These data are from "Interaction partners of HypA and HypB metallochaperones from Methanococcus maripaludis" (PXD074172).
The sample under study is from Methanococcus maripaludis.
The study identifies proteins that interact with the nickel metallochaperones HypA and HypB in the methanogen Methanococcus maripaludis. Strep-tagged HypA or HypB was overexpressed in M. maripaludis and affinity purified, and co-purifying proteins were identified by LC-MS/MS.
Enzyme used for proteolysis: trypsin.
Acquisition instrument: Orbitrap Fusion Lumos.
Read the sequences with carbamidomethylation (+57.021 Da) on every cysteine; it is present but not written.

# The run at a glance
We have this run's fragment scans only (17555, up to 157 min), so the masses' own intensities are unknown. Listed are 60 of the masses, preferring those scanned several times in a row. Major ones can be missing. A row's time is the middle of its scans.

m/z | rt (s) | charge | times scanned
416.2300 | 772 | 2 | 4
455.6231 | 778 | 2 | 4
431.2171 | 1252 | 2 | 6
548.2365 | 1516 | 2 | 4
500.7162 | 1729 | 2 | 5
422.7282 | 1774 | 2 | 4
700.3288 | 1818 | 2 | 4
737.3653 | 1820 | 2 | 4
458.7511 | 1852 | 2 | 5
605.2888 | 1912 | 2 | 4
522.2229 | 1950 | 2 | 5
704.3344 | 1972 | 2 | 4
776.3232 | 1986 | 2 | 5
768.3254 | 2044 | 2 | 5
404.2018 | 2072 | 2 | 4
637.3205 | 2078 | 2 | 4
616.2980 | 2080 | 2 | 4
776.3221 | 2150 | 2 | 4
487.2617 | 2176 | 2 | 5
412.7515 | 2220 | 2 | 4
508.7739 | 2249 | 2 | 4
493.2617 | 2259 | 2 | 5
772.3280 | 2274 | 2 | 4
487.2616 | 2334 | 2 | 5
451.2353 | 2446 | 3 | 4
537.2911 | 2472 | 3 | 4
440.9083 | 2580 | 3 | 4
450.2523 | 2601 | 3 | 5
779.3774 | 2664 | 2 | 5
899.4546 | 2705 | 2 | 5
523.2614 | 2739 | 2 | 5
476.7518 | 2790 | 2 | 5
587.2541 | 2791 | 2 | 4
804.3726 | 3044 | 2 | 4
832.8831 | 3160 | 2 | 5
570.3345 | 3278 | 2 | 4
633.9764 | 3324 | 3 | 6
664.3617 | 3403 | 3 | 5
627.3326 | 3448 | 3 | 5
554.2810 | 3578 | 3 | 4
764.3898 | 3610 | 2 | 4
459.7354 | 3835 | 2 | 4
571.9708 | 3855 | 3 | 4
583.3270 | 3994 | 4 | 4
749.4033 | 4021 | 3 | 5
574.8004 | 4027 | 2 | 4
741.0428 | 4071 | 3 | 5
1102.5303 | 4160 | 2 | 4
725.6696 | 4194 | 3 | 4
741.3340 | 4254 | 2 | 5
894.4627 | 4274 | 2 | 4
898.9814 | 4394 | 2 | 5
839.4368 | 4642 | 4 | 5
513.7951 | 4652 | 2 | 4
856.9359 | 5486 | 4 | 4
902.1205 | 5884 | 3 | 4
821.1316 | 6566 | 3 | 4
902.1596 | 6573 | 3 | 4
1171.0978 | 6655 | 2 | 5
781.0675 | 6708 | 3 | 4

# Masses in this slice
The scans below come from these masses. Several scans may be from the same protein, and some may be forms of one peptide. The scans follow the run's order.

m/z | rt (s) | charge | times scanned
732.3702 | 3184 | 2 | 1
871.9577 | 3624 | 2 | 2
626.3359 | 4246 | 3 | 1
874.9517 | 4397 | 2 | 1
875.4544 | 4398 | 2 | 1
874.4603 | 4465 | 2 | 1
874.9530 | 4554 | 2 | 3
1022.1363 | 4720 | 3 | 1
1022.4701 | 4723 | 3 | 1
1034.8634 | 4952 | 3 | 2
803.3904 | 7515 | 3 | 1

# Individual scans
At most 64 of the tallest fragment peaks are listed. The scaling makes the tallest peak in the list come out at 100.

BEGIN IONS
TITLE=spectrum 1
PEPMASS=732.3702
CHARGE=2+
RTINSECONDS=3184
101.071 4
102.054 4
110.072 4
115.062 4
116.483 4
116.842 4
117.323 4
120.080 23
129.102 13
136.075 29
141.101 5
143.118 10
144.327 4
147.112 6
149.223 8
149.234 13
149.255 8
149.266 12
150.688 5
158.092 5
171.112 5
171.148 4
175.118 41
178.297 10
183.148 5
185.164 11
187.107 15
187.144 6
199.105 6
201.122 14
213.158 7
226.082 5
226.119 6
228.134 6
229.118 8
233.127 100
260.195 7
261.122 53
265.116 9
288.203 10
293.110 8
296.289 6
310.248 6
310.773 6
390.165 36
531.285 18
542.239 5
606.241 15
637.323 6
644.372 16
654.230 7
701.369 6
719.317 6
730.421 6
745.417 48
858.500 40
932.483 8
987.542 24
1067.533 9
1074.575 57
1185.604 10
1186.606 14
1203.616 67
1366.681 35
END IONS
Rank 1: PYESEITLNIER
Est. probability: 99%
Protein: Abortive phage infection protein C-terminal domain-containing protein (MMP0481, Q6LZZ2)
Explained peaks: 102.054 is immonium E; 136.075 is immonium Y; 158.092 is y(1)-NH3; 175.118 is y(1); 228.134 is internal LN; 233.127 is a(2); 261.122 is b(2); 265.116 is internal YE-CO; 293.110 is internal YE; 390.165 is b(3); 531.285 is y(4); 606.241 is b(5); 644.372 is y(5); 719.317 is b(6); 745.417 is y(6); 858.500 is y(7); 987.542 is y(8); 1074.575 is y(9); 1185.604 is y(10)-H2O; 1186.606 is y(10)-H2O isotope; 1203.616 is y(10); 1366.681 is y(11)

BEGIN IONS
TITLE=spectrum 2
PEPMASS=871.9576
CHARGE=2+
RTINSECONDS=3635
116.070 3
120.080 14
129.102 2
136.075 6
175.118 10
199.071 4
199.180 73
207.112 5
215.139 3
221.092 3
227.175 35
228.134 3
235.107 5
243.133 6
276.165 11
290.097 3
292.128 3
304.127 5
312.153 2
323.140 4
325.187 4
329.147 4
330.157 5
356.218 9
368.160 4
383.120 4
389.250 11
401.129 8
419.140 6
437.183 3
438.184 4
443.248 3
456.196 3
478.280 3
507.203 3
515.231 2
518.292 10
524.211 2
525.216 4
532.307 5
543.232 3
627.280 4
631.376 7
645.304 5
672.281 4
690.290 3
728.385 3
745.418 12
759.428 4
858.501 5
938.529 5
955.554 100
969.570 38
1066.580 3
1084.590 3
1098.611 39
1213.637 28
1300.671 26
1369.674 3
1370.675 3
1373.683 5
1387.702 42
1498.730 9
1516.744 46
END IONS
Rank 1: LIESSDE[Methyl]PLNLEITR
Est. probability: 85%
Protein: Abortive phage infection protein C-terminal domain-containing protein (MMP0481, Q6LZZ2)
Explained peaks: 175.118 is y(1); 199.180 is a(2); 215.139 is internal IT; 227.175 is b(2); 228.134 is internal LN; 243.133 is internal IE; 276.165 is y(2); 290.097 is internal SSD; 325.187 is internal PLN; 356.218 is b(3); 389.250 is y(3); 419.140 is internal ESSD; 443.248 is b(4); 478.280 is y(8) 2+; 518.292 is y(4); 631.376 is y(5); 645.304 is b(6); 728.385 is y(6)-NH3; 745.418 is y(6); 858.501 is y(7); 938.529 is y(8)-NH3; 955.554 is y(8); 1098.611 is y(9); 1213.637 is y(10); 1300.671 is y(11); 1370.675 is y(12)-NH3; 1387.702 is y(12); 1498.730 is y(13)-H2O; 1516.744 is y(13)

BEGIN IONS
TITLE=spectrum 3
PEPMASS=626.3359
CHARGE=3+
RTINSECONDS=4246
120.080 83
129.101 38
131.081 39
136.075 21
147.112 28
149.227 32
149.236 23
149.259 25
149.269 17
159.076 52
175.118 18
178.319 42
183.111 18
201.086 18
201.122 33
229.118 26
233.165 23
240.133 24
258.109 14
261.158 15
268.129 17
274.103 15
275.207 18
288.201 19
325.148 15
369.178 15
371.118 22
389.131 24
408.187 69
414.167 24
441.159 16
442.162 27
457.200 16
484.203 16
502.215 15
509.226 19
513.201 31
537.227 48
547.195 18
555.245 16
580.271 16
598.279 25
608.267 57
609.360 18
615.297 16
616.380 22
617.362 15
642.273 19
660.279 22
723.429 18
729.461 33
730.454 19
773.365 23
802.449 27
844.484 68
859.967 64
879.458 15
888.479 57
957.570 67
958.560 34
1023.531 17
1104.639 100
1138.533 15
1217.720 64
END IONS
Rank 1: TGN[Deamidated]GTDILFLDINNIKK
Est. probability: 99%
Protein: Abortive phage infection protein C-terminal domain-containing protein (MMP0481, Q6LZZ2)
Explained peaks: 120.080 is immonium F; 129.101 is y(1)-H2O; 131.081 is a(2); 147.112 is y(1); 159.076 is b(2); 201.122 is internal DI-CO; 229.118 is internal DI; 233.165 is internal LF-CO; 261.158 is internal LF; 274.103 is b(3); 275.207 is y(2); 389.131 is internal N[Deamidated]GTD; 414.167 is b(5)-H2O; 457.200 is internal DINN; 547.195 is b(6); 609.360 is y(10) 2+; 616.380 is y(5); 642.273 is b(7)-H2O; 660.279 is b(7); 723.429 is y(12) 2+; 729.461 is y(6); 773.365 is b(8); 802.449 is y(14) 2+; 844.484 is y(7); 859.967 is y(15) 2+; 888.479 is y(16) 2+; 957.570 is y(8); 1104.639 is y(9); 1217.720 is y(10)

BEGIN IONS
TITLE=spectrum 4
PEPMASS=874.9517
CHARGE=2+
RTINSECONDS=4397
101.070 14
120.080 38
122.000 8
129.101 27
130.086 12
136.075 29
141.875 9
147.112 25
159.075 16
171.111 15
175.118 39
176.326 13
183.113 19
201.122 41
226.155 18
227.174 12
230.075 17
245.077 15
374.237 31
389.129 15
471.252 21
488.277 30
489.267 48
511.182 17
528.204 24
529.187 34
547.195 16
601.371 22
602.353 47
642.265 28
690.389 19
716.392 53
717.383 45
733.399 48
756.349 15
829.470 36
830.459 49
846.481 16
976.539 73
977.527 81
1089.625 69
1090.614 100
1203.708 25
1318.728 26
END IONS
Rank 1: TGNGTDILFLDIN[Deamidated]NIK
Est. probability: 90%
Protein: Abortive phage infection protein C-terminal domain-containing protein (MMP0481, Q6LZZ2)
Explained peaks: 120.080 is immonium F; 129.101 is y(1)-H2O; 130.086 is y(1)-NH3; 147.112 is y(1); 159.075 is b(2); 227.174 is internal IL; 230.075 is internal N[Deamidated]N; 374.237 is y(3); 471.252 is y(4)-H2O; 489.267 is y(4); 528.204 is b(6)-H2O; 529.187 is b(6)-NH3; 602.353 is y(5); 642.265 is b(7)-NH3; 717.383 is y(6); 830.459 is y(7); 977.527 is y(8); 1090.614 is y(9); 1203.708 is y(10); 1318.728 is y(11)

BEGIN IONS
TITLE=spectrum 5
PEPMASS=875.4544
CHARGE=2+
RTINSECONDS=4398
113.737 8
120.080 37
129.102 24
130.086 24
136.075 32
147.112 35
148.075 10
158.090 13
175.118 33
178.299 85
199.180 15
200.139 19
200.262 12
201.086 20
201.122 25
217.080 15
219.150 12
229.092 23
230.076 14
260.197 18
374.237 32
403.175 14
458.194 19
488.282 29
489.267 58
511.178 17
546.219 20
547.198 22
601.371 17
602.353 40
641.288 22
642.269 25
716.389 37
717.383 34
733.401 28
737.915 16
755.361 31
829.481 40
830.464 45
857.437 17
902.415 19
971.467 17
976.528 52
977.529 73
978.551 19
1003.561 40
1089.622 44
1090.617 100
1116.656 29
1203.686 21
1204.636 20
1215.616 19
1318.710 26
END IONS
Rank 1: TGNGTDILFLDIN[Deamidated]NIK at M+1
Est. probability: 70%
Could also be: TGNGTDILFLDINN[Deamidated]IK at M+1 (confidence 10%); TGN[Deamidated]GTDILFLDINNIK at M+1 (confidence 10%)
Protein: Abortive phage infection protein C-terminal domain-containing protein (MMP0481, Q6LZZ2)
Explained peaks under the best match: 120.080 is immonium F; 129.102 is y(1)-H2O; 130.086 is y(1)-NH3; 147.112 is y(1); 217.080 is internal TD; 229.092 is internal GNG; 230.076 is internal N[Deamidated]N; 260.197 is y(2); 374.237 is y(3); 489.267 is y(4); 546.219 is b(6); 602.353 is y(5); 641.288 is b(7)-H2O; 642.269 is b(7)-NH3; 717.383 is y(6); 755.361 is b(8)-NH3; 830.464 is y(7); 902.415 is b(9)-NH3; 977.529 is y(8); 1090.617 is y(9); 1203.686 is y(10); 1318.710 is y(11)

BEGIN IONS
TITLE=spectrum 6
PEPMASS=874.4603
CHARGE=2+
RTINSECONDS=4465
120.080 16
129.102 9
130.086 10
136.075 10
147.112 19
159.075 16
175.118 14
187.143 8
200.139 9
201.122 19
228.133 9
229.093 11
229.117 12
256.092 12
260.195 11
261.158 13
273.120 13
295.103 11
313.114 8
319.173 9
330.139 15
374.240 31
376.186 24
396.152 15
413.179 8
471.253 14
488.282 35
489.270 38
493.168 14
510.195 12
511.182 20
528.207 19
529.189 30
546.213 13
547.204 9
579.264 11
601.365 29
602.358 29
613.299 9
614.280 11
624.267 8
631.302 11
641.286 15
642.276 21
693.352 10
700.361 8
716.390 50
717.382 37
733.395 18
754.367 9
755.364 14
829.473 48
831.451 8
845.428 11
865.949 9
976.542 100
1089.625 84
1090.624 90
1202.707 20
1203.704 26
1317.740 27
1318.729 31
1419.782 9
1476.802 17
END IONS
Compared with scan 4, the neutral mass is about 0.98 Da lighter. Recurring here: that scan's b(2), y(1) and y(3). Moved by the same mass: scan 4's y(4) to 488.282, y(5) to 601.365, y(6) to 716.390, y(7) to 829.473, y(8) to 976.542.
Rank 1: TGNGTDILFLDINNIK
Est. probability: 99%
Protein: Abortive phage infection protein C-terminal domain-containing protein (MMP0481, Q6LZZ2)
Explained peaks: 120.080 is immonium F; 129.102 is y(1)-H2O; 130.086 is y(1)-NH3; 147.112 is y(1); 159.075 is b(2); 200.139 is internal IN-CO; 201.122 is internal DI-CO; 228.133 is internal IN; 229.093 is internal NN; 229.117 is internal DI; 256.092 is b(3)-NH3; 260.195 is y(2); 261.158 is internal LF; 273.120 is b(3); 313.114 is b(4)-NH3; 330.139 is b(4); 374.240 is y(3); 376.186 is internal FLD; 413.179 is b(5)-H2O; 471.253 is y(4)-NH3; 488.282 is y(4); 489.270 is internal DILF; 528.207 is b(6)-H2O; 529.189 is b(6)-NH3; 546.213 is b(6); 601.365 is y(5); 641.286 is b(7)-H2O; 642.276 is b(7)-NH3; 716.390 is y(6); 754.367 is b(8)-H2O; 829.473 is y(7); 865.949 is p-NH3 2+; 976.542 is y(8); 1089.625 is y(9); 1090.624 is y(9) isotope; 1202.707 is y(10); 1203.704 is y(10) isotope; 1317.740 is y(11)

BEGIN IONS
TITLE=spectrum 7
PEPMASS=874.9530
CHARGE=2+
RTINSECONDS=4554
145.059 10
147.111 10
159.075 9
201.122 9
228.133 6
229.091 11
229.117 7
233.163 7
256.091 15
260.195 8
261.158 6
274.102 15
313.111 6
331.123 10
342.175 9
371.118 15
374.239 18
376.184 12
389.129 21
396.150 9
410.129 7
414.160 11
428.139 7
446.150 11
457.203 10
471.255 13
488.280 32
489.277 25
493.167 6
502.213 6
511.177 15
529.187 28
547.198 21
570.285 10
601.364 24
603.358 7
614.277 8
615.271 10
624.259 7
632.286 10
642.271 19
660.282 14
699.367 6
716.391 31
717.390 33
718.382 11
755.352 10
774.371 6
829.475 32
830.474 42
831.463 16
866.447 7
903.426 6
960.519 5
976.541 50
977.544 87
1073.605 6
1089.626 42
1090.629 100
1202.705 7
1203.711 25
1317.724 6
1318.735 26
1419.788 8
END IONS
The same precursor as scan 4, but 3 min later. A modification may sit on another residue here, which would move the fragments between the two sites. The peaks in common include that scan's b(2), y(1) and y(3).
Rank 1: TGN[Deamidated]GTDILFLDINNIK
Est. probability: 98%
Protein: Abortive phage infection protein C-terminal domain-containing protein (MMP0481, Q6LZZ2)
Explained peaks: 147.111 is y(1); 159.075 is b(2); 201.122 is internal DI-CO; 228.133 is internal IN; 229.091 is internal NN; 229.117 is internal DI; 233.163 is internal LF-CO; 256.091 is b(3)-H2O; 260.195 is y(2); 261.158 is internal LF; 274.102 is b(3); 313.111 is b(4)-H2O; 331.123 is b(4); 342.175 is internal INN; 374.239 is y(3); 376.184 is internal FLD; 389.129 is internal N[Deamidated]GTD; 414.160 is b(5)-H2O; 457.203 is internal DINN; 471.255 is y(4)-NH3; 488.280 is y(4); 529.187 is b(6)-H2O; 547.198 is b(6); 601.364 is y(5); 632.286 is a(7); 642.271 is b(7)-H2O; 660.282 is b(7); 699.367 is y(6)-NH3; 716.391 is y(6); 755.352 is b(8)-H2O; 829.475 is y(7); 866.447 is p-NH3 2+; 976.541 is y(8); 1089.626 is y(9); 1202.705 is y(10); 1317.724 is y(11)

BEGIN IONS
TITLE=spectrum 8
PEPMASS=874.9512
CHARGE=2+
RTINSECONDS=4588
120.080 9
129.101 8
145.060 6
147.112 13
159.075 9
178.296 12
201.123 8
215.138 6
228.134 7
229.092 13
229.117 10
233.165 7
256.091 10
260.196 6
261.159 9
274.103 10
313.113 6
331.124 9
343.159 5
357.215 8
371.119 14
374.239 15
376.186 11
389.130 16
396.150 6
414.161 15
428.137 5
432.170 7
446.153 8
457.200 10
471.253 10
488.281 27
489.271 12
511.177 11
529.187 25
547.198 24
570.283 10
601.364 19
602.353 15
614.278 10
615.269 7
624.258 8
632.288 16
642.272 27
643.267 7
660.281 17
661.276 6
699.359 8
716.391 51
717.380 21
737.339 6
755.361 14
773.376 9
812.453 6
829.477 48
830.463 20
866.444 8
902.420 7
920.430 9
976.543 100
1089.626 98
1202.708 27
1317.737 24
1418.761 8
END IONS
The same precursor as scan 4, but 3 min later. A modification may sit on another residue here, which would move the fragments between the two sites. Shared peaks include that scan's b(2), y(1) and y(3).
Rank 1: TGN[Deamidated]GTDILFLDINNIK
Est. probability: 98%
Protein: Abortive phage infection protein C-terminal domain-containing protein (MMP0481, Q6LZZ2)
Explained peaks: 120.080 is immonium F; 129.101 is y(1)-H2O; 147.112 is y(1); 159.075 is b(2); 201.123 is internal DI-CO; 228.134 is internal IN; 229.092 is internal NN; 229.117 is internal DI; 233.165 is internal LF-CO; 256.091 is b(3)-H2O; 260.196 is y(2); 261.159 is internal LF; 274.103 is b(3); 313.113 is b(4)-H2O; 331.124 is b(4); 343.159 is internal DIN; 357.215 is y(3)-NH3; 374.239 is y(3); 376.186 is internal FLD; 389.130 is internal N[Deamidated]GTD; 414.161 is b(5)-H2O; 432.170 is b(5); 457.200 is internal DINN; 471.253 is y(4)-NH3; 488.281 is y(4); 489.271 is internal DILF; 529.187 is b(6)-H2O; 547.198 is b(6); 601.364 is y(5); 632.288 is a(7); 642.272 is b(7)-H2O; 660.281 is b(7); 699.359 is y(6)-NH3; 716.391 is y(6); 755.361 is b(8)-H2O; 812.453 is y(7)-NH3; 829.477 is y(7); 866.444 is p-NH3 2+; 902.420 is b(9)-H2O; 920.430 is b(9); 976.543 is y(8); 1089.626 is y(9); 1202.708 is y(10); 1317.737 is y(11)

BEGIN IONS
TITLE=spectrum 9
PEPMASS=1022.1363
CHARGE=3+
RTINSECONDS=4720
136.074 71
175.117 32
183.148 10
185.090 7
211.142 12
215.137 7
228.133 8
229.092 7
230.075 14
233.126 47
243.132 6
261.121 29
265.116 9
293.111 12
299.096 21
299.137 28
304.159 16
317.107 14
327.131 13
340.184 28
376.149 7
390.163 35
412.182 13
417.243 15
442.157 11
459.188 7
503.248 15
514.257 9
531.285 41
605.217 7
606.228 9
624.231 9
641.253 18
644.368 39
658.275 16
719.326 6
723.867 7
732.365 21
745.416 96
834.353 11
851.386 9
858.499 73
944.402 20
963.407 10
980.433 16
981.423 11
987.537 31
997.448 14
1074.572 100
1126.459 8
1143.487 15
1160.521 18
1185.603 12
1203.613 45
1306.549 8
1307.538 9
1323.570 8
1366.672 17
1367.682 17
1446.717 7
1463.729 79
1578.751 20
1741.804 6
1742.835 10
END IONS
Relative to scan 1, this peptide measures about 1600.66 Da heavier. Recurring here: scan 1's y(4), y(5), y(6), y(7), y(8), y(9), y(10) and y(11).
Rank 1: DNSLNNPLEYYYDPYESEITLNIER
Est. probability: 99%
Protein: Abortive phage infection protein C-terminal domain-containing protein (MMP0481, Q6LZZ2)
Explained peaks: 136.074 is immonium Y; 175.117 is y(1); 183.148 is internal PL-CO; 211.142 is internal PL; 215.137 is internal IT; 228.133 is internal LN; 229.092 is internal NN; 230.075 is b(2); 233.126 is internal PY-CO; 243.132 is internal LE; 261.121 is internal PY; 265.116 is internal EY-CO; 293.111 is internal EY; 299.096 is b(3)-H2O; 299.137 is internal YY-CO; 304.159 is y(2); 317.107 is b(3); 327.131 is internal YY; 340.184 is internal PLE; 376.149 is internal YDP; 390.163 is internal PYE; 412.182 is b(4)-H2O; 417.243 is y(3); 442.157 is internal YYD; 503.248 is internal PLEY; 514.257 is y(4)-NH3; 531.285 is y(4); 605.217 is internal YYYD; 641.253 is b(6)-NH3; 644.368 is y(5); 658.275 is b(6); 732.365 is y(12) 2+; 745.416 is y(6); 851.386 is b(8)-NH3; 858.499 is y(7); 980.433 is b(9)-NH3; 987.537 is y(8); 997.448 is b(9); 1074.572 is y(9); 1143.487 is b(10)-NH3; 1160.521 is b(10); 1185.603 is y(10)-H2O; 1203.613 is y(10); 1306.549 is b(11)-NH3; 1323.570 is b(11); 1366.672 is y(11); 1367.682 is y(11) isotope; 1463.729 is y(12); 1578.751 is y(13); 1741.804 is y(14)

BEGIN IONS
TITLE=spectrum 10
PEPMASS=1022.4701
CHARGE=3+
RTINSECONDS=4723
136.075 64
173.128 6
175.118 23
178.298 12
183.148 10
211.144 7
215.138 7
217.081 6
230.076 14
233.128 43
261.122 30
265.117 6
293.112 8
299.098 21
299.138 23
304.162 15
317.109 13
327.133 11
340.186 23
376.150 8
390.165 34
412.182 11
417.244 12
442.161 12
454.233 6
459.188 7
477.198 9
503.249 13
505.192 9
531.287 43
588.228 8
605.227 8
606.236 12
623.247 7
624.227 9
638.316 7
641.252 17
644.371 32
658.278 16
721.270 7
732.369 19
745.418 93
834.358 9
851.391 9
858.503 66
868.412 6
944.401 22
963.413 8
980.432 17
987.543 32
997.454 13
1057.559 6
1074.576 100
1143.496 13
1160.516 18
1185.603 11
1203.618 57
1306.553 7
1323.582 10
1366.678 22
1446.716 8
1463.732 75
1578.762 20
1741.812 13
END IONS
Rank 1: DNSLNNPLEYYYDPYESEITLNIER at M+1
Est. probability: 99%
Protein: Abortive phage infection protein C-terminal domain-containing protein (MMP0481, Q6LZZ2)
Explained peaks: 136.075 is immonium Y; 175.118 is y(1); 183.148 is internal PL-CO; 211.144 is internal PL; 215.138 is internal IT; 217.081 is internal ES; 230.076 is b(2); 233.128 is internal PY-CO; 261.122 is internal PY; 265.117 is internal EY-CO; 293.112 is internal EY; 299.098 is b(3)-H2O; 299.138 is internal YY-CO; 304.162 is y(2); 317.109 is b(3); 327.133 is internal YY; 340.186 is internal PLE; 376.150 is internal YDP; 390.165 is internal PYE; 412.182 is b(4)-H2O; 417.244 is y(3); 442.161 is internal YYD; 477.198 is internal PYES; 503.249 is internal PLEY; 505.192 is internal DPYE; 531.287 is y(4); 605.227 is internal YYYD; 606.236 is internal PYESE; 641.252 is b(6)-NH3; 644.371 is y(5); 658.278 is b(6); 732.369 is y(12) 2+; 745.418 is y(6); 851.391 is b(8)-NH3; 858.503 is y(7); 868.412 is b(8); 980.432 is b(9)-NH3; 987.543 is y(8); 997.454 is b(9); 1057.559 is y(9)-NH3; 1074.576 is y(9); 1143.496 is b(10)-NH3; 1160.516 is b(10); 1185.603 is y(10)-H2O; 1203.618 is y(10); 1306.553 is b(11)-NH3; 1323.582 is b(11); 1366.678 is y(11); 1446.716 is y(12)-NH3; 1463.732 is y(12); 1578.762 is y(13); 1741.812 is y(14)

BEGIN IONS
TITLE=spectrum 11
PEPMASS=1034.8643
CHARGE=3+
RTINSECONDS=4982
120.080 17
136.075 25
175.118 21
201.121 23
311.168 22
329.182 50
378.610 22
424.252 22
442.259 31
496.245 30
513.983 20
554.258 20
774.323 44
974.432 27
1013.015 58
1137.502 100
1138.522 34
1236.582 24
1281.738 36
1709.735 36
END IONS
Rank 1: ISQLITLN[Deamidated]GLQVINGAQTVYSIYDAYDK at M+1
Est. probability: 80%
Could also be: ISQLITLNGLQVIN[Deamidated]GAQTVYSIYDAYDK at M+1 (confidence 5%)
Protein: Abortive phage infection protein C-terminal domain-containing protein (MMP0481, Q6LZZ2)
Explained peaks under the best match: 136.075 is immonium Y; 201.121 is b(2); 311.168 is b(3)-H2O; 329.182 is b(3); 424.252 is b(4)-H2O; 442.259 is b(4); 496.245 is y(4); 774.323 is y(6); 974.432 is y(8); 1137.502 is y(9); 1236.582 is y(10); 1281.738 is b(12)

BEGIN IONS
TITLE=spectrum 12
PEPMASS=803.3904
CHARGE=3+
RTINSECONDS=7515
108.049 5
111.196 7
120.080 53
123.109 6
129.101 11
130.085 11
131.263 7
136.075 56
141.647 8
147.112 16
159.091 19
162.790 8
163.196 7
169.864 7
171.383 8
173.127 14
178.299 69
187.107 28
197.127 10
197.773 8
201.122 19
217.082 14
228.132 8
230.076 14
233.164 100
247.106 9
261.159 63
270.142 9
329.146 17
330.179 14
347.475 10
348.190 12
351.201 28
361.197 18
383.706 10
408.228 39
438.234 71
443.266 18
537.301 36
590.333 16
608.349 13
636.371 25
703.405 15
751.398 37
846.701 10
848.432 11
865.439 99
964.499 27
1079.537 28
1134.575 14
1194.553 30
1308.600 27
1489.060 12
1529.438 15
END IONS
Rank 1: FIFLSLSEYNDDVNDVVSGFK
Est. probability: 99%
Protein: Abortive phage infection protein C-terminal domain-containing protein (MMP0481, Q6LZZ2)
Explained peaks: 120.080 is immonium F; 129.101 is y(1)-H2O; 130.085 is y(1)-NH3; 136.075 is immonium Y; 147.112 is y(1); 173.127 is internal LS-CO; 187.107 is internal VS; 201.122 is internal LS; 217.082 is internal SE; 230.076 is internal ND; 233.164 is a(2); 261.159 is b(2); 329.146 is internal DVN; 330.179 is internal FLS-H2O; 348.190 is internal FLS; 351.201 is y(3); 408.228 is b(3); 438.234 is y(4); 537.301 is y(5); 590.333 is b(5)-H2O; 608.349 is b(5); 636.371 is y(6); 703.405 is b(6)-H2O; 751.398 is y(7); 865.439 is y(8); 964.499 is y(9); 1079.537 is y(10); 1194.553 is y(11); 1308.600 is y(12)

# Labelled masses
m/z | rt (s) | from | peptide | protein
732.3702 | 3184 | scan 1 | PYESEITLNIER | Abortive phage infection protein C-terminal domain-containing protein (Q6LZZ2)
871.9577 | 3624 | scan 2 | LIESSDE[Methyl]PLNLEITR | Abortive phage infection protein C-terminal domain-containing protein (Q6LZZ2)
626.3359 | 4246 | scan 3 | TGN[Deamidated]GTDILFLDINNIKK | Abortive phage infection protein C-terminal domain-containing protein (Q6LZZ2)
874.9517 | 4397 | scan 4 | TGNGTDILFLDIN[Deamidated]NIK | Abortive phage infection protein C-terminal domain-containing protein (Q6LZZ2)
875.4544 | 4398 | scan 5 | TGNGTDILFLDIN[Deamidated]NIK at M+1 (uncertain) | Abortive phage infection protein C-terminal domain-containing protein (Q6LZZ2)
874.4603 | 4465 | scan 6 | TGNGTDILFLDINNIK | Abortive phage infection protein C-terminal domain-containing protein (Q6LZZ2)
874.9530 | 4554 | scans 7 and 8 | TGN[Deamidated]GTDILFLDINNIK | Abortive phage infection protein C-terminal domain-containing protein (Q6LZZ2)
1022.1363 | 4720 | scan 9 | DNSLNNPLEYYYDPYESEITLNIER | Abortive phage infection protein C-terminal domain-containing protein (Q6LZZ2)
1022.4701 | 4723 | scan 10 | DNSLNNPLEYYYDPYESEITLNIER at M+1 | Abortive phage infection protein C-terminal domain-containing protein (Q6LZZ2)
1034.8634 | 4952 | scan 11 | ISQLITLN[Deamidated]GLQVINGAQTVYSIYDAYDK at M+1 (uncertain) | Abortive phage infection protein C-terminal domain-containing protein (Q6LZZ2)
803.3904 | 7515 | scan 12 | FIFLSLSEYNDDVNDVVSGFK | Abortive phage infection protein C-terminal domain-containing protein (Q6LZZ2)

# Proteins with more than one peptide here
- Scans 1, 2, 3, 4, 5, 6, 7, 8, 9, 10, 11 and 12: 7 peptides of Abortive phage infection protein C-terminal domain-containing protein (MMP0481, Q6LZZ2). These scans cover residues 147-184, 193-217, 304-331 and 350-364 of its 650 residues.